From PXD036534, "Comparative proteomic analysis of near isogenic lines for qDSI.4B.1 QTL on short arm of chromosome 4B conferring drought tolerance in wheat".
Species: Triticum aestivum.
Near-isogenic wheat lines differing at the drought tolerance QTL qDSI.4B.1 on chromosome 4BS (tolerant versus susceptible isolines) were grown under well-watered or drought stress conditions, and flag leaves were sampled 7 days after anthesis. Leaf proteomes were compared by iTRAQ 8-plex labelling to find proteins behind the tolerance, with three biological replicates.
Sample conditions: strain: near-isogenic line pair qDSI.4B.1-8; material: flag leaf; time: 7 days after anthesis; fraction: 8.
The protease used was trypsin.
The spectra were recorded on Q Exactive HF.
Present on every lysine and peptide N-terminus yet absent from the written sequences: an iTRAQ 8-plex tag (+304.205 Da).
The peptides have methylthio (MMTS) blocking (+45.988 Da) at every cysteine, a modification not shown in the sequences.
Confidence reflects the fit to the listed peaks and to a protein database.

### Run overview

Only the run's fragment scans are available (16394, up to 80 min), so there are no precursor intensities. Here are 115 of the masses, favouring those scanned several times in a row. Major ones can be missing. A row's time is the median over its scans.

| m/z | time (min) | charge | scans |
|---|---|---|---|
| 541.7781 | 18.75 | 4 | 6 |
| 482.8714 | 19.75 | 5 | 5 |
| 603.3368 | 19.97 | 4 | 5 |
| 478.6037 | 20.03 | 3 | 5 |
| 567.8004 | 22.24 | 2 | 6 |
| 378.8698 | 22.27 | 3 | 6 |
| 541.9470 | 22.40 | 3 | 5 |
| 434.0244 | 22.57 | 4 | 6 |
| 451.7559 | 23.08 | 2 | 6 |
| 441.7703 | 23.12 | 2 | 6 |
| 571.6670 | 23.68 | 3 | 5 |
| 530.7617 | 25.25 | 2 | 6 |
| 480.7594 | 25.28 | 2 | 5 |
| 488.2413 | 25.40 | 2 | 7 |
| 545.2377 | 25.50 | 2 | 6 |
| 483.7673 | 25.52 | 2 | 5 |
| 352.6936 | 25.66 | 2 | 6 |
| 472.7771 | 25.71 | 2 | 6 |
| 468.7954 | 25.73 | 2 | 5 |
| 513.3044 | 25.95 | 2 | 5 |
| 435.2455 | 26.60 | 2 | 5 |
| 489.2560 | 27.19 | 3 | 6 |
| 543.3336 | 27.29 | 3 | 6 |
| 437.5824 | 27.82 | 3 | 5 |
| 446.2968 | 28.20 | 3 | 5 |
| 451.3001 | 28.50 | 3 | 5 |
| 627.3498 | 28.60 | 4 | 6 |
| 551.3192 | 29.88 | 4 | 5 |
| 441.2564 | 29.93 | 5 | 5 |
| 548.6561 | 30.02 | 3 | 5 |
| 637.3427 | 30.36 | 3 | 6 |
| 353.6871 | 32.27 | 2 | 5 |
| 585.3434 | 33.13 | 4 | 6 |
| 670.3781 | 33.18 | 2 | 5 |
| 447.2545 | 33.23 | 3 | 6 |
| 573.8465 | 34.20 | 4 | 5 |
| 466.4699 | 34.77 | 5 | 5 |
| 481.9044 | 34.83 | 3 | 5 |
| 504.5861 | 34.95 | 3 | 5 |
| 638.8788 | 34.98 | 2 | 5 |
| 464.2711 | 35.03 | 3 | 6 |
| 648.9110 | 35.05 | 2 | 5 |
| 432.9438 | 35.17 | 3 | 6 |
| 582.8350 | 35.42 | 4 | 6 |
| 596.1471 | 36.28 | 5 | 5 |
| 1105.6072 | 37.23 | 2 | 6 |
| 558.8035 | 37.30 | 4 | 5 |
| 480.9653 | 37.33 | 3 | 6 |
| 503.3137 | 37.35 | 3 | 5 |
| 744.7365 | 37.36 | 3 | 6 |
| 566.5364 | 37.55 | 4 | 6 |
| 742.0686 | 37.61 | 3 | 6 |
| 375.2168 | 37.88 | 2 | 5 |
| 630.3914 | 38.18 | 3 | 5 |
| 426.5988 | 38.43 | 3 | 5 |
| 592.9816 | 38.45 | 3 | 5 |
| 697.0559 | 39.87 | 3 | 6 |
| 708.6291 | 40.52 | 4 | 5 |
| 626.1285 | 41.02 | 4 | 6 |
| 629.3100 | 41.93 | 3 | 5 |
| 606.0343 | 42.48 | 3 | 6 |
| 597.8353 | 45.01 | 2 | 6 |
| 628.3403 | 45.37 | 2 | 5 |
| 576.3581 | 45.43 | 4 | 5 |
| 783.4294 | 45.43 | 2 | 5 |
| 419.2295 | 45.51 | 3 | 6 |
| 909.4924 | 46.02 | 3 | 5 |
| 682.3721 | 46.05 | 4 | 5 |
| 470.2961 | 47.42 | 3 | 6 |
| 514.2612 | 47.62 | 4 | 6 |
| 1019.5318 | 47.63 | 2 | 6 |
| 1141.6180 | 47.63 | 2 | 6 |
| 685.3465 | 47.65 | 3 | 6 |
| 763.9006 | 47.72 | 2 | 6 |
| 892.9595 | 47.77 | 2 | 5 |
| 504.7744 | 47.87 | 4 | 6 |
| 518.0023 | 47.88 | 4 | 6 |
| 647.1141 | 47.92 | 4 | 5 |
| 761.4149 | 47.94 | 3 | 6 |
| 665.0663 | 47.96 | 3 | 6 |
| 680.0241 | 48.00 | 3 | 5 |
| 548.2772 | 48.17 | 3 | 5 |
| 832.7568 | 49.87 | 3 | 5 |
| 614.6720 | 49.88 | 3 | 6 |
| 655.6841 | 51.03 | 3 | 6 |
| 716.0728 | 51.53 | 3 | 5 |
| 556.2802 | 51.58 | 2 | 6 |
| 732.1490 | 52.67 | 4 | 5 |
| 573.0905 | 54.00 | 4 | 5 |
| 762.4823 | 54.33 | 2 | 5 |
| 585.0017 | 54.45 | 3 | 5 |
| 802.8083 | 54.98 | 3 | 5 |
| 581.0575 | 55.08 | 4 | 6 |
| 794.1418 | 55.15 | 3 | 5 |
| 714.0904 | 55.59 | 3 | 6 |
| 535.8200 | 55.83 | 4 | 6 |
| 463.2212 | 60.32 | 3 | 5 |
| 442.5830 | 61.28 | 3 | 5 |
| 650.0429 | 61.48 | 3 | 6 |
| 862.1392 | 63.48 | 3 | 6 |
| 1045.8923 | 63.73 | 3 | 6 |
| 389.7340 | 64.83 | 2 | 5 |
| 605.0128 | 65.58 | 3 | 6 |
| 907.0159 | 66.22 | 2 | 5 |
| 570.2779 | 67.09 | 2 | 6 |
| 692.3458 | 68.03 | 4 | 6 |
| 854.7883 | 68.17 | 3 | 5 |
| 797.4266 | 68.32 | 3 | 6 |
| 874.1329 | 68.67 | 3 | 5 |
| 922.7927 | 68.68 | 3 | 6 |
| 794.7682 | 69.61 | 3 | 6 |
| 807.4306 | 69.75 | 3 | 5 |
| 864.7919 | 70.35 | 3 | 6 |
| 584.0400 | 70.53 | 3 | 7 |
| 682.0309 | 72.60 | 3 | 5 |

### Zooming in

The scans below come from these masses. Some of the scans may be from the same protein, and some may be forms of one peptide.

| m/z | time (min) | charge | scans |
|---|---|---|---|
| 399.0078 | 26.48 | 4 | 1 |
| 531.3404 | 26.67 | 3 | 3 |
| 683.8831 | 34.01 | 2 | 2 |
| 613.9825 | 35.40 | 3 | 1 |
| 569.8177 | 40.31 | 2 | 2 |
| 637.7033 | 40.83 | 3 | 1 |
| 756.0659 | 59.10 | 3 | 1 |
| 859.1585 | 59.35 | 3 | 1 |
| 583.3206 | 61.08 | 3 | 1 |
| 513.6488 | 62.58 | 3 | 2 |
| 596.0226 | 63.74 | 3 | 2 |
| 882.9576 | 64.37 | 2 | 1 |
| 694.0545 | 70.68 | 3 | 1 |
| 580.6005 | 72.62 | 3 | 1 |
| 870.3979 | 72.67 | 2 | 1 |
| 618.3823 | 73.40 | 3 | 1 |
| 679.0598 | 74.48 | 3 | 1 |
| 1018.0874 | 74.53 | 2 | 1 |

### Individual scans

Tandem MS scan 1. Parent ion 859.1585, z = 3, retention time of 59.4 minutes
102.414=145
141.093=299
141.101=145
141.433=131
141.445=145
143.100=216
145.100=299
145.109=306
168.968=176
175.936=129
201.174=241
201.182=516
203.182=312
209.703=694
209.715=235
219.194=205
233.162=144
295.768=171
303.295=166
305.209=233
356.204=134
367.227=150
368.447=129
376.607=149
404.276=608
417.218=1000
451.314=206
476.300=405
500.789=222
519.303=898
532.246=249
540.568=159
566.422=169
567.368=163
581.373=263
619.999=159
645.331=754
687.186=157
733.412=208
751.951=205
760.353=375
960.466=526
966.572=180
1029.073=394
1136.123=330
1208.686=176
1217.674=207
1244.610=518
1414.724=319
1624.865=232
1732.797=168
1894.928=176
Hits:
1. VDKPLGLGGGLTVDIDANGR (very high)
Peak annotations:
- 417.218: y4
- 532.246: y5 +D
- 645.331: y6 +I
- 760.353: y7 +D
- 960.466: y9 +TV
- 1244.610: y13
- 1414.724: y15 +GL
- 1624.865: y17 +PL
- 1029.073: y18^2 +K
- 404.276: b1 +V
- 519.303: b2 +D
- 476.300: b3^2 +K
- 581.373: b5^2 +PL
- 751.951: b10^2
- 305.209: intact tag

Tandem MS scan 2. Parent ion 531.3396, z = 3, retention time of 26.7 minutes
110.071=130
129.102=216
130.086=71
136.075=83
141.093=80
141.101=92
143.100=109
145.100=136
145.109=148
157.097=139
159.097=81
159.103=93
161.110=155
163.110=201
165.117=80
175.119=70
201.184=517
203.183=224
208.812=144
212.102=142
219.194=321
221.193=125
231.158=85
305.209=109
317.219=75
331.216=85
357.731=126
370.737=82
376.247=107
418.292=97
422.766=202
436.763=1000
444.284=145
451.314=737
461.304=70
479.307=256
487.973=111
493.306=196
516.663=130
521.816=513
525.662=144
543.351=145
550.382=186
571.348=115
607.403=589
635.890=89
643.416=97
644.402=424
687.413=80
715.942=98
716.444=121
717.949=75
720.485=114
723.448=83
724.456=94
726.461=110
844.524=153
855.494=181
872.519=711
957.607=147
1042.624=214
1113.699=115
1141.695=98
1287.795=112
Hits:
1. RVTPNIGVK (very high)
Peak annotations:
- 451.314: y1 +K
- 550.382: y2 +V
- 607.403: y3 +G
- 720.485: y4 +I
- 231.158: b1^2 +R
- 331.216: b3^2 +VT
- 872.519: b5 +PN
- 436.763: b5^2
- 493.306: b6^2 +I
- 1042.624: b7 +G
- 521.816: b7^2
- 1141.695: b8 +V
- 571.348: b8^2
- 543.351: b2-17
- 643.416: b3-18
- 644.402: b3-17
- 370.737: b4-18^2
- 855.494: b5-17
- 844.524: a5
- 1113.699: a8
- 525.662: parent-17^3
- 129.102: GV-28 internal
- 157.097: GV internal
- 212.102: PN internal
- 305.209: intact tag

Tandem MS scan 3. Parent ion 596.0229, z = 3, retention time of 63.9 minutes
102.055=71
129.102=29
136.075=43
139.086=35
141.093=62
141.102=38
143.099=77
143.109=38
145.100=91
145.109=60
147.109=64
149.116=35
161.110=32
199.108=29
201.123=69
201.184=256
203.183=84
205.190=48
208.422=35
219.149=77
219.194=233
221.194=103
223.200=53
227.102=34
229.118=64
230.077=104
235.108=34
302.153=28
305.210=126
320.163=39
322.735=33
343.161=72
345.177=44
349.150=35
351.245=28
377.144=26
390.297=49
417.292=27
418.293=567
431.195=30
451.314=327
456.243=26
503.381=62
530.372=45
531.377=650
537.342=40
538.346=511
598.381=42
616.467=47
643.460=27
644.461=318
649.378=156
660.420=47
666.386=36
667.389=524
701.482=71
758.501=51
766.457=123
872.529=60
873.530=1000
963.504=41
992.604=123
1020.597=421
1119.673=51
Hits:
1. LLIGGDFVESK (very high)
Peak annotations:
- 451.314: y1 +K
- 538.346: y2 +S
- 667.389: y3 +E
- 766.457: y4 +V
- 418.293: b1 +L
- 531.377: b2 +L
- 644.461: b3 +I
- 701.482: b4 +G
- 758.501: b5 +G
- 873.530: b6 +D
- 1020.597: b7 +F
- 1119.673: b8 +V
- 649.378: y3-18
- 390.297: a1
- 503.381: a2
- 616.467: a3
- 992.604: a7
- 201.123: VE-28 internal
- 229.118: VE internal
- 230.077: GGD internal
- 343.161: IGGD internal
- 377.144: GGDF internal
- 102.055: E immonium
- 305.210: intact tag

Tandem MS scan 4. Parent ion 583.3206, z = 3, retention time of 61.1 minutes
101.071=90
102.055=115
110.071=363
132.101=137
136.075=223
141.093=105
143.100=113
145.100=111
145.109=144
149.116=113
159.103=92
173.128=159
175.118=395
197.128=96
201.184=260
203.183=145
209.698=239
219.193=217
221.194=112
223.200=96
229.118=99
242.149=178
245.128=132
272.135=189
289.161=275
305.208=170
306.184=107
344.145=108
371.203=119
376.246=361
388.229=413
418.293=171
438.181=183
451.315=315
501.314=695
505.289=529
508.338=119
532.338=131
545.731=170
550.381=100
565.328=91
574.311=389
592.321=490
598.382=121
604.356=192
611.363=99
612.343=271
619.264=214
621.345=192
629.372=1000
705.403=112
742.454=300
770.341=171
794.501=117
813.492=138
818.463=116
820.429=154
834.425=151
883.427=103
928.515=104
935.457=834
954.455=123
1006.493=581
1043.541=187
Hits:
1. AESLDDAIQIVNR (very high)
Peak annotations:
- 175.118: y1 +R
- 289.161: y2 +N
- 388.229: y3 +V
- 501.314: y4 +I
- 629.372: y5 +Q
- 742.454: y6 +I
- 813.492: y7 +A
- 928.515: y8 +D
- 1043.541: y9 +D
- 376.246: b1 +A
- 505.289: b2 +E
- 592.321: b3 +S
- 705.403: b4 +L
- 820.429: b5 +D
- 935.457: b6 +D
- 1006.493: b7 +A
- 272.135: y2-17
- 371.203: y3-17
- 612.343: y5-17
- 574.311: b3-18
- 229.118: LD internal
- 242.149: IQ internal
- 344.145: LDD internal
- 101.071: Q immonium
- 102.055: E immonium
- 305.208: intact tag

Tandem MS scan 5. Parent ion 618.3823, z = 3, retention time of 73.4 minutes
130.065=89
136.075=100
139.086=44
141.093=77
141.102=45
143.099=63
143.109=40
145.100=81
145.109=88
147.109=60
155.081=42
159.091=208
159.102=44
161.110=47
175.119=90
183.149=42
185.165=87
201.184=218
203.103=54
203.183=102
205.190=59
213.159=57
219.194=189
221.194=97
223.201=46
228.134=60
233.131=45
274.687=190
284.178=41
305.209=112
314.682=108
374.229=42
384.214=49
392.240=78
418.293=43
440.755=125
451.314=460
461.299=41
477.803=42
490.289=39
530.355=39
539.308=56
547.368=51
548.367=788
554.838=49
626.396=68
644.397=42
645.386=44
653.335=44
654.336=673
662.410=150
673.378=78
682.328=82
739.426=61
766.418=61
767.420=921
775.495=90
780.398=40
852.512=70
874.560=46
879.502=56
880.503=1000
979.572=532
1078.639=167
Hits:
1. SFDLLVVINPK (very high)
Peak annotations:
- 451.314: y1 +K
- 548.367: y2 +P
- 274.687: y2^2
- 662.410: y3 +N
- 775.495: y4 +I
- 874.560: y5 +V
- 392.240: b1 +S
- 539.308: b2 +F
- 654.336: b3 +D
- 767.420: b4 +L
- 880.503: b5 +L
- 979.572: b6 +V
- 1078.639: b7 +V
- 530.355: y2-18
- 644.397: y3-18
- 645.386: y3-17
- 739.426: a4
- 852.512: a5
- 185.165: LV-28 internal
- 213.159: LV internal
- 228.134: IN internal
- 305.209: intact tag

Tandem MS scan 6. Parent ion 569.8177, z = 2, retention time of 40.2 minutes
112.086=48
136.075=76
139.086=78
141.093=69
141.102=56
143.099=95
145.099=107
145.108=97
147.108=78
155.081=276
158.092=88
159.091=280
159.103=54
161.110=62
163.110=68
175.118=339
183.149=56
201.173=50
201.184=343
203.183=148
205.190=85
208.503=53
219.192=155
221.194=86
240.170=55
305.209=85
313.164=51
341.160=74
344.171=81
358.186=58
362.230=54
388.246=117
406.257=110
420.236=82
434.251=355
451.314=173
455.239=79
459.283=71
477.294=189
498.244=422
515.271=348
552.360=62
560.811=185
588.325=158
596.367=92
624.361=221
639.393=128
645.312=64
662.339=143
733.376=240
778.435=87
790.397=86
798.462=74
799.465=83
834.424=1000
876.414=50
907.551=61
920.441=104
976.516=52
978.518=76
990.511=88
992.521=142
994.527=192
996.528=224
Hits:
1. TAFPGWR (very high)
Peak annotations:
- 175.118: y1 +R
- 515.271: y4 +PGW
- 662.339: y5 +F
- 733.376: y6 +A
- 406.257: b1 +T
- 477.294: b2 +A
- 624.361: b3 +F
- 778.435: b5 +PG
- 158.092: y1-17
- 344.171: y2-17
- 498.244: y4-17
- 645.312: y5-17
- 459.283: b2-18
- 596.367: a3
- 560.811: parent-18^2
- 341.160: PGW internal
- 112.086: R-17 immonium
- 159.091: W immonium
- 305.209: intact tag

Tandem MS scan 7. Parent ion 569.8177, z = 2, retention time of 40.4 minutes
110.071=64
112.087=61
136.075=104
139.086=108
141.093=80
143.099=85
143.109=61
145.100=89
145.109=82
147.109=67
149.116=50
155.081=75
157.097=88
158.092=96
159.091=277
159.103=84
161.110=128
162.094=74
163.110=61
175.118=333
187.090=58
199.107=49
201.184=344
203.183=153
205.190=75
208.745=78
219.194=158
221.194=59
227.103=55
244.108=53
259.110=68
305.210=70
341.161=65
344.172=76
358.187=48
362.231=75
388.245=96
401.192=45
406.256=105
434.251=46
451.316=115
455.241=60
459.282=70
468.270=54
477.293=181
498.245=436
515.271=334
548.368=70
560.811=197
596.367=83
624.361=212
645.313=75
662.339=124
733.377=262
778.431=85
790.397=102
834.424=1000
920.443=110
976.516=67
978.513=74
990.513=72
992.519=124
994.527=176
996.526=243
Same precursor as scan 6 and at about the same time. Recurring here: that scan's b1, b2, b3, b5, y1, y4, y5 and y6.
Hits:
1. TAFPGWR (very high)
Peak annotations:
- 175.118: y1 +R
- 515.271: y4 +PGW
- 662.339: y5 +F
- 733.377: y6 +A
- 406.256: b1 +T
- 477.293: b2 +A
- 624.361: b3 +F
- 778.431: b5 +PG
- 158.092: y1-17
- 344.172: y2-17
- 401.192: y3-17
- 498.245: y4-17
- 645.313: y5-17
- 459.282: b2-18
- 596.367: a3
- 560.811: parent-18^2
- 341.161: PGW internal
- 112.087: R-17 immonium
- 159.091: W immonium
- 305.210: intact tag

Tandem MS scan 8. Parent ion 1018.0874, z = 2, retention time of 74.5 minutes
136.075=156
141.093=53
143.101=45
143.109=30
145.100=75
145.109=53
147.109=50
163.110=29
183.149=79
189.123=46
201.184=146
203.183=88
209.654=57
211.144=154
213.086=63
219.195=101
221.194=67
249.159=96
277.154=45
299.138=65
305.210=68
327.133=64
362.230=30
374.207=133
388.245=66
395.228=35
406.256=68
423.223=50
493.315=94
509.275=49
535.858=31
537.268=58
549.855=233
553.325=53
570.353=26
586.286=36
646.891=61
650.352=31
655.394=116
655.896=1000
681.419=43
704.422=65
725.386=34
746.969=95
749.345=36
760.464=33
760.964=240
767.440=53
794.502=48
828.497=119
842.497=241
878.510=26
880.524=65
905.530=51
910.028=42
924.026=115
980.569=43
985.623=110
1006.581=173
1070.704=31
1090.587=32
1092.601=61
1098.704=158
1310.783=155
Hits:
1. TFKLPDPLYYIG (very high)
Peak annotations:
- 189.123: y2 +IG
- 725.386: y6
- 406.256: b1 +T
- 553.325: b2 +F
- 985.623: b3 +K
- 1098.704: b4 +L
- 1310.783: b6 +PD
- 655.896: b6^2
- 704.422: b7^2 +P
- 760.964: b8^2 +L
- 842.497: b9^2 +Y
- 924.026: b10^2 +Y
- 980.569: b11^2 +I
- 646.891: b6-18^2
- 1070.704: a4
- 183.149: LP-28 internal
- 211.144: LP internal
- 213.086: PD internal
- 249.159: LY-28 internal
- 277.154: LY internal
- 299.138: YY-28 internal
- 327.133: YY internal
- 374.207: PLY internal
- 423.223: LPDP internal
- 537.268: PLYY internal
- 586.286: PDPLY internal
- 650.352: PLYYI internal
- 749.345: PDPLYY internal
- 136.075: Y immonium
- 305.210: intact tag

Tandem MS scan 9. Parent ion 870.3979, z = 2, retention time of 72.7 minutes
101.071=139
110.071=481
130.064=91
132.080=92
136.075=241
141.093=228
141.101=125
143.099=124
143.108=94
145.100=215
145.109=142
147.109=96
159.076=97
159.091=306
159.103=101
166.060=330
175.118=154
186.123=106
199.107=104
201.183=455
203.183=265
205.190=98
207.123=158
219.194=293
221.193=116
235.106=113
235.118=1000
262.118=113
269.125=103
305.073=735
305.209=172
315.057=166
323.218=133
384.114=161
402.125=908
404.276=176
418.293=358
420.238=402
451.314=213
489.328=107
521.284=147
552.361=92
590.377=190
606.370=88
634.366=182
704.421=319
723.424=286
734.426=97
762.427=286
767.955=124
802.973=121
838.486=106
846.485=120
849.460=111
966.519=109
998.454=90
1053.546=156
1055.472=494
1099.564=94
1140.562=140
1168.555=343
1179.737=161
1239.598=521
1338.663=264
Hits:
1. DTLQSCGLAVPHC (very high)
Peak annotations:
- 305.073: y2 +HC
- 402.125: y3 +P
- 420.238: b1 +D
- 521.284: b2 +T
- 634.366: b3 +L
- 762.427: b4 +Q
- 849.460: b5 +S
- 998.454: b6 +C
- 1055.472: b7 +G
- 1168.555: b8 +L
- 1239.598: b9 +A
- 1338.663: b10 +V
- 384.114: y3-18
- 606.370: a3
- 1140.562: a8
- 101.071: Q immonium
- 110.071: H immonium
- 305.209: intact tag

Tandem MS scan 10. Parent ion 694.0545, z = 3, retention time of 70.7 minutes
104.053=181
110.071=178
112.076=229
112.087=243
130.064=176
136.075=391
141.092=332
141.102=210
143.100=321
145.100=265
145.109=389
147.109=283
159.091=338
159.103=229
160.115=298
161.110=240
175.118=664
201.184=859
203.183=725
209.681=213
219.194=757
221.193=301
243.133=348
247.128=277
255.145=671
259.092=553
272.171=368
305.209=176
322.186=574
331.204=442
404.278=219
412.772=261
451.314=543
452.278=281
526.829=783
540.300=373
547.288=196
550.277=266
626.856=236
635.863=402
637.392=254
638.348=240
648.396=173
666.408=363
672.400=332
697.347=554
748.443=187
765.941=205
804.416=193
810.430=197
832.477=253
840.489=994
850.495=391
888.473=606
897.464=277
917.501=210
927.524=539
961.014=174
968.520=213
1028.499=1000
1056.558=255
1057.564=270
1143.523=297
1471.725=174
Hits:
1. SKLDMSIFFMPR (very high)
Peak annotations:
- 175.118: y1 +R
- 272.171: y2 +P
- 550.277: y4 +FM
- 697.347: y5 +F
- 810.430: y6 +I
- 897.464: y7 +S
- 1028.499: y8 +M
- 1143.523: y9 +D
- 412.772: b2^2 +SK
- 526.829: b4^2 +LD
- 635.863: b6^2 +MS
- 765.941: b8^2 +IF
- 255.145: y2-17
- 626.856: b6-18^2
- 104.053: M immonium
- 112.087: R-17 immonium
- 305.209: intact tag

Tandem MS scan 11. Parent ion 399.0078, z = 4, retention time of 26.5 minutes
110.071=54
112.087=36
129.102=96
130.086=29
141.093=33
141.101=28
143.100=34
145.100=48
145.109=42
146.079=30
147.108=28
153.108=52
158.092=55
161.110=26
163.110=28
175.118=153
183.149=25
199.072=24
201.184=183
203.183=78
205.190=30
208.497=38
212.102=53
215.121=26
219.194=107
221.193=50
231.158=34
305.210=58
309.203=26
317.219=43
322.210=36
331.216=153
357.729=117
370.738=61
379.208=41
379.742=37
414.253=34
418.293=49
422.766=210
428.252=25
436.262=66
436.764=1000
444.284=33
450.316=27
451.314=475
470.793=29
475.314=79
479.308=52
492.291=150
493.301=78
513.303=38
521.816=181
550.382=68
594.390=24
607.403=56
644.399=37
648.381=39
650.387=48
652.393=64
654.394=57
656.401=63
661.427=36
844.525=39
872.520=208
Hits:
1. RVTPNIGVK via the M+1 peak (very high)
Peak annotations:
- 451.314: y1 +K
- 550.382: y2 +V
- 607.403: y3 +G
- 231.158: b1^2 +R
- 661.427: b3 +VT
- 331.216: b3^2
- 379.742: b4^2 +P
- 872.520: b5 +N
- 436.764: b5^2
- 493.301: b6^2 +I
- 521.816: b7^2 +G
- 644.399: b3-17
- 322.210: b3-18^2
- 370.738: b4-18^2
- 428.252: b5-17^2
- 513.303: b7-17^2
- 844.525: a5
- 212.102: PN internal
- 112.087: R-17 immonium
- 305.210: intact tag

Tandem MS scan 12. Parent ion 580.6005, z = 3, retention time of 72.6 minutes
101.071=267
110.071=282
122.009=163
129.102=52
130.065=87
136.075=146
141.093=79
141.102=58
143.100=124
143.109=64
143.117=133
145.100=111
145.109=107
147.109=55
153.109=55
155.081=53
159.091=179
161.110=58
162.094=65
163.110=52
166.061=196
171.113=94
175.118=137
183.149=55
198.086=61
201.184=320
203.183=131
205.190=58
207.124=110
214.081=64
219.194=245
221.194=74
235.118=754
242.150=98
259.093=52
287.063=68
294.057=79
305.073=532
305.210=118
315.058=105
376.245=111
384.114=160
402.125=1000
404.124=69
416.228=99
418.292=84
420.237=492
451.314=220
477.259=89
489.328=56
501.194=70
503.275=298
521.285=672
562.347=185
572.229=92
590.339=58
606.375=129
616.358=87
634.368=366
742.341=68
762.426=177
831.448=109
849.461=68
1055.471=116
The same neutral mass as scan 9, at another charge and at about the same time. Recurring here: scan 9's b1, b2, b3, b4, b5, b7, y2 and y3.
Hits:
1. DTLQSCGLAVPHC (very high)
Peak annotations:
- 305.073: y2 +HC
- 402.125: y3 +P
- 501.194: y4 +V
- 572.229: y5 +A
- 742.341: y7 +GL
- 420.237: b1 +D
- 521.285: b2 +T
- 634.368: b3 +L
- 762.426: b4 +Q
- 849.461: b5 +S
- 1055.471: b7 +CG
- 287.063: y2-18
- 384.114: y3-18
- 503.275: b2-18
- 616.358: b3-18
- 831.448: b5-18
- 606.375: a3
- 143.117: GL-28 internal
- 171.113: GL internal
- 207.124: PH-28 internal
- 235.118: PH internal
- 242.150: LQ internal
- 294.057: SCG internal
- 101.071: Q immonium
- 110.071: H immonium
- 305.210: intact tag

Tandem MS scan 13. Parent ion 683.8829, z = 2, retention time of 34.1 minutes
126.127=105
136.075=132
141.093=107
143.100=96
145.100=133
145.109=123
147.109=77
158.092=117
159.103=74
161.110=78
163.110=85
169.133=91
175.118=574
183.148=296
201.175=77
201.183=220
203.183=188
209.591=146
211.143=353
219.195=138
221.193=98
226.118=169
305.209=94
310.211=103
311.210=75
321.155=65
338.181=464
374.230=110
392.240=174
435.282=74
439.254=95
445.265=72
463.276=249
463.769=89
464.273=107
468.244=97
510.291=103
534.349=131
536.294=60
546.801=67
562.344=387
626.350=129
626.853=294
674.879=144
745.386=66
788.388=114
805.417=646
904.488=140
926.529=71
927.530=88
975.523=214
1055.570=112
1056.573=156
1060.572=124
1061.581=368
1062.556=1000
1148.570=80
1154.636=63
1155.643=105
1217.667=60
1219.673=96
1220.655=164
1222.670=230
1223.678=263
Hits:
1. SAVPGALEYR (very high)
Peak annotations:
- 175.118: y1 +R
- 338.181: y2 +Y
- 805.417: y7
- 904.488: y8 +V
- 975.523: y9 +A
- 392.240: b1 +S
- 463.276: b2 +A
- 562.344: b3 +V
- 158.092: y1-17
- 321.155: y2-17
- 788.388: y7-17
- 445.265: b2-18
- 435.282: a2
- 534.349: a3
- 674.879: parent-18^2
- 226.118: PGA internal
- 468.244: PGALE internal
- 136.075: Y immonium
- 305.209: intact tag

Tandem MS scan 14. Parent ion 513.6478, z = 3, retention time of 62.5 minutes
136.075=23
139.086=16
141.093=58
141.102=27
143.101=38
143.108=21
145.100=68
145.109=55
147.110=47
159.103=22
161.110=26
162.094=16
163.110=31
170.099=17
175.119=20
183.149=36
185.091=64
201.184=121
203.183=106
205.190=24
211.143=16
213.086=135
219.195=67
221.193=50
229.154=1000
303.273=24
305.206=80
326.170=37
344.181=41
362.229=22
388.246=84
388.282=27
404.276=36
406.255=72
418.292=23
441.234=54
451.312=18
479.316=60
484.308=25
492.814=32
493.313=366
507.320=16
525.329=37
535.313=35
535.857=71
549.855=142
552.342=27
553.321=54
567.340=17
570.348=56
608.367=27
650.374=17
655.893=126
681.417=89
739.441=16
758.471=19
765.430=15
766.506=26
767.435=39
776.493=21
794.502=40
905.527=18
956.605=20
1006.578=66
Relative to scan 8, the neutral mass is about 496.24 Da lighter. The peaks in common include that scan's b1, b2 and b6^2. Moved by the same mass: that scan's y6 to 229.154 (y2 here).
Hits:
1. TFKLPDPL (high)
Peak annotations:
- 229.154: y2 +PL
- 344.181: y3 +D
- 441.234: y4 +P
- 567.340: y7^2 +FKL
- 406.255: b1 +T
- 553.321: b2 +F
- 493.313: b3^2 +K
- 549.855: b4^2 +L
- 655.893: b6^2 +PD
- 211.143: y2-18
- 326.170: y3-18
- 535.313: b2-18
- 484.308: b3-18^2
- 525.329: a2
- 185.091: PD-28 internal
- 213.086: PD internal

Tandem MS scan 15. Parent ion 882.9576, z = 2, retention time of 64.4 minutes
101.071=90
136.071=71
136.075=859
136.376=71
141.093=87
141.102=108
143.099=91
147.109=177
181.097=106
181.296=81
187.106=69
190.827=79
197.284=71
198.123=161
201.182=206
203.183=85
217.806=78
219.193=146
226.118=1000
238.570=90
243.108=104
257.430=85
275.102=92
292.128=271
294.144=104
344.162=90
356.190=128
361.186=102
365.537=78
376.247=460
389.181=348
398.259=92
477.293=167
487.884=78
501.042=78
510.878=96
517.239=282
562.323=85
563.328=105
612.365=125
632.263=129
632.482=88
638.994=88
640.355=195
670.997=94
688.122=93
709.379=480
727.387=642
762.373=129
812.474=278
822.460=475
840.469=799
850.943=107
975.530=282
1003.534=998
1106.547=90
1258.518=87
Hits:
1. ATYSLYPQYQNL (very high)
Peak annotations:
- 762.373: y6
- 376.247: b1 +A
- 477.293: b2 +T
- 640.355: b3 +Y
- 727.387: b4 +S
- 840.469: b5 +L
- 1003.534: b6 +Y
- 356.190: y3-18
- 709.379: b4-18
- 822.460: b5-18
- 612.365: a3
- 812.474: a5
- 198.123: PQ-28 internal
- 226.118: PQ internal
- 243.108: QN internal
- 292.128: QY internal
- 389.181: YPQ internal
- 517.239: PQYQ internal
- 101.071: Q immonium
- 136.075: Y immonium

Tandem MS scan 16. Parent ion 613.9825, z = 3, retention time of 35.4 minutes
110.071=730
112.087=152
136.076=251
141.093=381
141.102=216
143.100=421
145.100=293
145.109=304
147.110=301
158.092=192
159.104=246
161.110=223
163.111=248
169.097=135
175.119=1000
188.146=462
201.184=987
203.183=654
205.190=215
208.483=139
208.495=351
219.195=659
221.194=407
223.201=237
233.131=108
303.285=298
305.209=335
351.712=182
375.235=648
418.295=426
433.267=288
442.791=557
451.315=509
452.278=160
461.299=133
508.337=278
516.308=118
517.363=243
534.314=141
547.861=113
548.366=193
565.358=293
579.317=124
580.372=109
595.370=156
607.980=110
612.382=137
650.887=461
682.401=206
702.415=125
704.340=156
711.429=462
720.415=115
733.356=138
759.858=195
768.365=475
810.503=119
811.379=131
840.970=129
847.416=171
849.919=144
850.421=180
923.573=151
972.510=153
Hits:
1. QTCPATLREDSLR (high)
Peak annotations:
- 175.119: y1 +R
- 375.235: y3 +SL
- 579.317: y10^2
- 704.340: y12^2 +TC
- 433.267: b1 +Q
- 534.314: b2 +T
- 733.356: b10^2
- 158.092: y1-17
- 972.510: y8-17
- 516.308: b2-18
- 768.365: b11-17^2
- 607.980: parent-18^3
- 112.087: R-17 immonium

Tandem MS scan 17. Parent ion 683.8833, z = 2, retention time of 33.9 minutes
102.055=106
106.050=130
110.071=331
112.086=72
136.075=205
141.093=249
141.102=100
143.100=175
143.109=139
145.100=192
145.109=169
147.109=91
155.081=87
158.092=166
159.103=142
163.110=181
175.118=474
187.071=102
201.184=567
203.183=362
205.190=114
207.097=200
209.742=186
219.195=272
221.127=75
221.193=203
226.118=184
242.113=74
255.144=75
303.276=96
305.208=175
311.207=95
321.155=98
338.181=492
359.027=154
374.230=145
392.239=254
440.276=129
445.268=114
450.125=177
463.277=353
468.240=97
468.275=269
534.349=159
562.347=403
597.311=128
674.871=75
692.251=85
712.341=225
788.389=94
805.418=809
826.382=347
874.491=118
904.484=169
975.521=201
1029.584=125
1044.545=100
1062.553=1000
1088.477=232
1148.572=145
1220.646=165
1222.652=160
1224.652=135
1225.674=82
Same precursor as scan 13 and at about the same time. The peaks in common include scan 13's b1, b2, b3, y1, y2, y7, y8 and y9.
Hits:
1. SAVPGALEYR (very high)
Peak annotations:
- 175.118: y1 +R
- 338.181: y2 +Y
- 805.418: y7
- 904.484: y8 +V
- 975.521: y9 +A
- 392.239: b1 +S
- 463.277: b2 +A
- 562.347: b3 +V
- 1029.584: b8
- 158.092: y1-17
- 321.155: y2-17
- 788.389: y7-17
- 445.268: b2-18
- 534.349: a3
- 674.871: parent-18^2
- 226.118: PGA internal
- 468.240: PGALE internal
- 102.055: E immonium
- 112.086: R-17 immonium
- 136.075: Y immonium

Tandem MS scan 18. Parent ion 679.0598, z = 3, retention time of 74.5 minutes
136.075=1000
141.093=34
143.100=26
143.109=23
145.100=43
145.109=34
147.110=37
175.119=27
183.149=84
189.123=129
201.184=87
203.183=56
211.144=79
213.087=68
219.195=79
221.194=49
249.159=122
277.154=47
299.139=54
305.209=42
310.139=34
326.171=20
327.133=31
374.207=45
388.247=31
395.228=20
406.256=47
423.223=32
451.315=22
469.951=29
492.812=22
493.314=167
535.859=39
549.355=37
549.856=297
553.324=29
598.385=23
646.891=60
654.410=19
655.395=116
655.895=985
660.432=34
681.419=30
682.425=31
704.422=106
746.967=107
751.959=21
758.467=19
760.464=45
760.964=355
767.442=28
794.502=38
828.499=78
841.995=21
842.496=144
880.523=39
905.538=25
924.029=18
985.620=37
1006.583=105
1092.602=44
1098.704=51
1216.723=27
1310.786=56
Same neutral mass as scan 8, in a different charge state and at about the same time. Shared peaks include scan 8's b4, b6, b6^2, b7^2, b8^2, b9^2, b10^2 and y2.
Hits:
1. TFKLPDPLYYIG (very high)
Peak annotations:
- 189.123: y2 +IG
- 406.256: b1 +T
- 553.324: b2 +F
- 985.620: b3 +K
- 493.314: b3^2
- 1098.704: b4 +L
- 549.856: b4^2
- 598.385: b5^2 +P
- 1310.786: b6 +D
- 655.895: b6^2
- 704.422: b7^2 +P
- 760.964: b8^2 +L
- 842.496: b9^2 +Y
- 924.029: b10^2 +Y
- 646.891: b6-18^2
- 751.959: b8-18^2
- 183.149: LP-28 internal
- 211.144: LP internal
- 213.087: PD internal
- 249.159: LY-28 internal
- 277.154: LY internal
- 299.139: YY-28 internal
- 310.139: PDP internal
- 326.171: LPD internal
- 327.133: YY internal
- 374.207: PLY internal
- 423.223: LPDP internal
- 758.467: KLPD internal
- 136.075: Y immonium
- 305.209: intact tag

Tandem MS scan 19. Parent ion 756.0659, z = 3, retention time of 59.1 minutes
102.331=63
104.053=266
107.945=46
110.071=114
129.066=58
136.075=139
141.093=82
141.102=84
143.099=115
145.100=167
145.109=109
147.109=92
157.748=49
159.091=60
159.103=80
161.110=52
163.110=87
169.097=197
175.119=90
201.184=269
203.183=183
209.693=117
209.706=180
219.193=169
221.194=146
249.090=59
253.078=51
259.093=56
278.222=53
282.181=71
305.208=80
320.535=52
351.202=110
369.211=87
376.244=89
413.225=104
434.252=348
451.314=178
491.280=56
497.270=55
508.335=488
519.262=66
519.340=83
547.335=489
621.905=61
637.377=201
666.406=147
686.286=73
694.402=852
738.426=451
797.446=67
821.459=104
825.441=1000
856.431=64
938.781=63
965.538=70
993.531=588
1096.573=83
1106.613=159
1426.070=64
Hits:
1. EIFMPALSSTM[Oxidation]TEGK (very high)
Peak annotations:
- 451.314: y1 +K
- 508.335: y2 +G
- 637.377: y3 +E
- 738.426: y4 +T
- 434.252: b1 +E
- 547.335: b2 +I
- 694.402: b3 +F
- 825.441: b4 +M
- 993.531: b6 +PA
- 1106.613: b7 +L
- 821.459: y5-64
- 1096.573: y8-64
- 519.340: a2
- 666.406: a3
- 797.446: a4
- 965.538: a6
- 141.102: PA-28 internal
- 169.097: PA internal
- 249.090: TM[Oxidation] internal
- 282.181: PAL internal
- 369.211: PALS internal
- 104.053: M immonium
- 305.208: intact tag

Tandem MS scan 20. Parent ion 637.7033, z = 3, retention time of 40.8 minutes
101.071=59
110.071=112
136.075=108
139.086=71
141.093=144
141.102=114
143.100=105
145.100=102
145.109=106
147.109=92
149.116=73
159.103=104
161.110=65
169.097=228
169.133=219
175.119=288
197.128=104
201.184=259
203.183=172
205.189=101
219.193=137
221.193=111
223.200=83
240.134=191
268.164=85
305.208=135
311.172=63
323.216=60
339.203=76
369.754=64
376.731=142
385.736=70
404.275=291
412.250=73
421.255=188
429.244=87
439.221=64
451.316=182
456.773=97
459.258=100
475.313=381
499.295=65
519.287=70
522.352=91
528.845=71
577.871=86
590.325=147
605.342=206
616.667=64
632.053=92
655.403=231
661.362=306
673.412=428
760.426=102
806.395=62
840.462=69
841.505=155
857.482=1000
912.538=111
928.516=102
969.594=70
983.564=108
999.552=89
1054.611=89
Hits:
1. VAPTPAAAAPVAAASSVR (very high)
Peak annotations:
- 175.119: y1 +R
- 519.287: y5
- 590.325: y6 +A
- 661.362: y7 +A
- 760.426: y8 +V
- 857.482: y9 +P
- 429.244: y9^2
- 928.516: y10 +A
- 999.552: y11 +A
- 404.275: b1 +V
- 475.313: b2 +A
- 673.412: b4 +PT
- 841.505: b6 +PA
- 912.538: b7 +A
- 983.564: b8 +A
- 1054.611: b9 +A
- 840.462: y9-17
- 655.403: b4-18
- 141.102: AP-28 internal
- 169.097: AP internal
- 169.133: PV-28 internal
- 197.128: PV internal
- 240.134: PAA internal
- 268.164: APV internal
- 311.172: PAAA internal
- 339.203: AAPV internal
- 305.208: intact tag

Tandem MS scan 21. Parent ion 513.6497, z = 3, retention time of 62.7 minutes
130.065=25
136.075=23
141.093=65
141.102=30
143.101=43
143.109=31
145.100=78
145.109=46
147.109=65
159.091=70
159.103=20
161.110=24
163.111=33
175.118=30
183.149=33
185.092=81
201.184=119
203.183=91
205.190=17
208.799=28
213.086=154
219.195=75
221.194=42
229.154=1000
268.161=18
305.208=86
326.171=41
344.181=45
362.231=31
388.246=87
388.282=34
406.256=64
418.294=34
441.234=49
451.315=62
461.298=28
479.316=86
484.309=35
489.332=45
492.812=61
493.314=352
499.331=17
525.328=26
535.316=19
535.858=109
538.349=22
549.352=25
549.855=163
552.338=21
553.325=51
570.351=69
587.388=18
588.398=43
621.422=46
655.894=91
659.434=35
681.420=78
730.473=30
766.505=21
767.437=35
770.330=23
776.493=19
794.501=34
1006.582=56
The same precursor as scan 14 and at about the same time. Recurring here: scan 14's b1, b2, b3^2, b4^2, b6^2, y2, y3 and y4.
Hits:
1. TFKLPDPL (very high)
Peak annotations:
- 229.154: y2 +PL
- 344.181: y3 +D
- 441.234: y4 +P
- 406.256: b1 +T
- 553.325: b2 +F
- 493.314: b3^2 +K
- 549.855: b4^2 +L
- 655.894: b6^2 +PD
- 326.171: y3-18
- 535.316: b2-18
- 484.309: b3-18^2
- 525.328: a2
- 185.092: PD-28 internal
- 213.086: PD internal
- 305.208: intact tag

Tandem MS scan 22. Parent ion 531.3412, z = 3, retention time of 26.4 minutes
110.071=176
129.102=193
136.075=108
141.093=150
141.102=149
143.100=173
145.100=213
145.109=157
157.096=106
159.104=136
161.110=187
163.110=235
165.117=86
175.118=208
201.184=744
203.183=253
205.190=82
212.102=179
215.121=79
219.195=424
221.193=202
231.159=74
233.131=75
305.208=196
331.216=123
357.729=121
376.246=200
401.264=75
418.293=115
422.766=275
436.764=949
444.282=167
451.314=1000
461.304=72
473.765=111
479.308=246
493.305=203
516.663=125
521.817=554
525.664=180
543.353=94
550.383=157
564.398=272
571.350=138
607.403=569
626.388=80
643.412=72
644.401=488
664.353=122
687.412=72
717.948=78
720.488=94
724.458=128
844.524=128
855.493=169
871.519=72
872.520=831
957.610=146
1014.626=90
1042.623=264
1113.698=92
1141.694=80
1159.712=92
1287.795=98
Same precursor as scan 2 and at about the same time. Shared peaks include scan 2's b7, b7^2, b8, b8^2, y1, y2, y3 and y4.
Hits:
1. RVTPNIGVK (very high)
Peak annotations:
- 451.314: y1 +K
- 550.383: y2 +V
- 607.403: y3 +G
- 720.488: y4 +I
- 231.159: b1^2 +R
- 331.216: b3^2 +VT
- 872.520: b5 +PN
- 436.764: b5^2
- 493.305: b6^2 +I
- 1042.623: b7 +G
- 521.817: b7^2
- 1141.694: b8 +V
- 571.350: b8^2
- 1014.626: y7-18
- 543.353: b2-17
- 643.412: b3-18
- 644.401: b3-17
- 855.493: b5-17
- 844.524: a5
- 1113.698: a8
- 525.664: parent-17^3
- 129.102: GV-28 internal
- 157.096: GV internal
- 212.102: PN internal
- 305.208: intact tag

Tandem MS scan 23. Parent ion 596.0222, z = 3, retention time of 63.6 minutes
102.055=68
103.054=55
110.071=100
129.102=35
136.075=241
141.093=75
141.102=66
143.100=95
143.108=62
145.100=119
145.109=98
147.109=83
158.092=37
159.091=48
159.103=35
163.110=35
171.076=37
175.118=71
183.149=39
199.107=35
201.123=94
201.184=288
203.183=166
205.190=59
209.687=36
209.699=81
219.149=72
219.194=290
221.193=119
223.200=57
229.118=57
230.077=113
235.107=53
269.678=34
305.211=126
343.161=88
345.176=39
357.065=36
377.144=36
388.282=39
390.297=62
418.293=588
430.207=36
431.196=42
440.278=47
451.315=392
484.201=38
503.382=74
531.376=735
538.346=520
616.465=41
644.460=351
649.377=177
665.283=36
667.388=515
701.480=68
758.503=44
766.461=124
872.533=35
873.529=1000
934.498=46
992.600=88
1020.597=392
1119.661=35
Same precursor as scan 3 and at about the same time. Shared peaks include scan 3's b5, b6, b7, b8, y1, y2, y3 and y4.
Hits:
1. LLIGGDFVESK (very high)
Peak annotations:
- 451.315: y1 +K
- 538.346: y2 +S
- 269.678: y2^2
- 667.388: y3 +E
- 766.461: y4 +V
- 418.293: b1 +L
- 531.376: b2 +L
- 644.460: b3 +I
- 701.480: b4 +G
- 758.503: b5 +G
- 873.529: b6 +D
- 1020.597: b7 +F
- 1119.661: b8 +V
- 649.377: y3-18
- 390.297: a1
- 503.382: a2
- 616.465: a3
- 992.600: a7
- 201.123: VE-28 internal
- 229.118: VE internal
- 230.077: GGD internal
- 343.161: IGGD internal
- 377.144: GGDF internal
- 102.055: E immonium
- 305.211: intact tag

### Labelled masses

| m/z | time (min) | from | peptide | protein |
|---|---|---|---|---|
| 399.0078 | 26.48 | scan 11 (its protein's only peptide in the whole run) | RVTPNIGVK via the M+1 peak | rps7-A (rests on one peptide) |
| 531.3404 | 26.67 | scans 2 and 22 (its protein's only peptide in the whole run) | RVTPNIGVK | rps7-A (rests on one peptide) |
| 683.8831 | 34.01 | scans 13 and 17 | SAVPGALEYR | Uncharacterized protein (A0A9R1JV73) |
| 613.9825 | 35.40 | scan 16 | QTCPATLREDSLR | Uncharacterized protein (A0A9R1JV73) |
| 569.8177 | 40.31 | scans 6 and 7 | TAFPGWR | methylmalonate-semialdehyde dehydrogenase (CoA acylating) (A0A7H4LNC8) |
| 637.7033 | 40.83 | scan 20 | VAPTPAAAAPVAAASSVR | Dihydrolipoamide acetyltransferase component of pyruvate dehydrogenase complex (A0A3B6N0L8) |
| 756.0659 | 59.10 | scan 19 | EIFMPALSSTM[Oxidation]TEGK | Dihydrolipoamide acetyltransferase component of pyruvate dehydrogenase complex (A0A3B6N0L8) |
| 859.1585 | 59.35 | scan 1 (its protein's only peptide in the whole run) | VDKPLGLGGGLTVDIDANGR | Photosystem II 10 kDa polypeptide, chloroplastic (A0A1D6ARS9) (rests on one peptide) |
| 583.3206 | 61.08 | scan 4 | AESLDDAIQIVNR | methylmalonate-semialdehyde dehydrogenase (CoA acylating) (A0A7H4LNC8) |
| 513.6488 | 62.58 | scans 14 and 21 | TFKLPDPL | Acid phosphatase (A0A3B6U5R3) |
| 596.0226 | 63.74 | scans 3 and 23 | LLIGGDFVESK | methylmalonate-semialdehyde dehydrogenase (CoA acylating) (A0A7H4LNC8) |
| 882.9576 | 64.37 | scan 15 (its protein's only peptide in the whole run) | ATYSLYPQYQNL | GST N-terminal domain-containing protein (A0A9R1GGA4) (rests on one peptide) |
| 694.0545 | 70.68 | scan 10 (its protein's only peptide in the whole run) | SKLDMSIFFMPR | Peptide-methionine (R)-S-oxide reductase (A0A3B6SIV5) (rests on one peptide) |
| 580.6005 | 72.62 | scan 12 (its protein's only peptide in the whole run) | DTLQSCGLAVPHC | Non-specific lipid-transfer protein 2P (P82901) (rests on one peptide) |
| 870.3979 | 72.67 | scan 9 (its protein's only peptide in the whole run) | DTLQSCGLAVPHC | Non-specific lipid-transfer protein 2P (P82901) (rests on one peptide) |
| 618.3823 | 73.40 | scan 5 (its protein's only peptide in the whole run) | SFDLLVVINPK | Peptide deformylase (A0A9R1JU12) (rests on one peptide) |
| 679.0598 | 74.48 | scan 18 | TFKLPDPLYYIG | Acid phosphatase (A0A3B6U5R3) |
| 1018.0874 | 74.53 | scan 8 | TFKLPDPLYYIG | Acid phosphatase (A0A3B6U5R3) |

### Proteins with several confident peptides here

- Scans 3, 4, 6, 7 and 23: 3 peptides of methylmalonate-semialdehyde dehydrogenase (CoA acylating) (CAMPLR22A2D_LOCUS4746, A0A7H4LNC8). These scans cover residues 43-53, 89-95 and 429-441 of its 534 residues.
- Scans 8, 14, 18 and 21: 2 peptides of Acid phosphatase (LOC123150066, A0A3B6U5R3). These scans cover residues 269-280 of its 280 residues.
- Scans 13, 16 and 17: 2 peptides of Uncharacterized protein (LOC123070866, A0A9R1JV73). These scans cover residues 37-59 of its 132 residues.
- Scans 19 and 20: 2 peptides of Dihydrolipoamide acetyltransferase component of pyruvate dehydrogenase complex (LOC123123478, A0A3B6N0L8). These scans cover residues 48-62 and 222-239 of its 474 residues.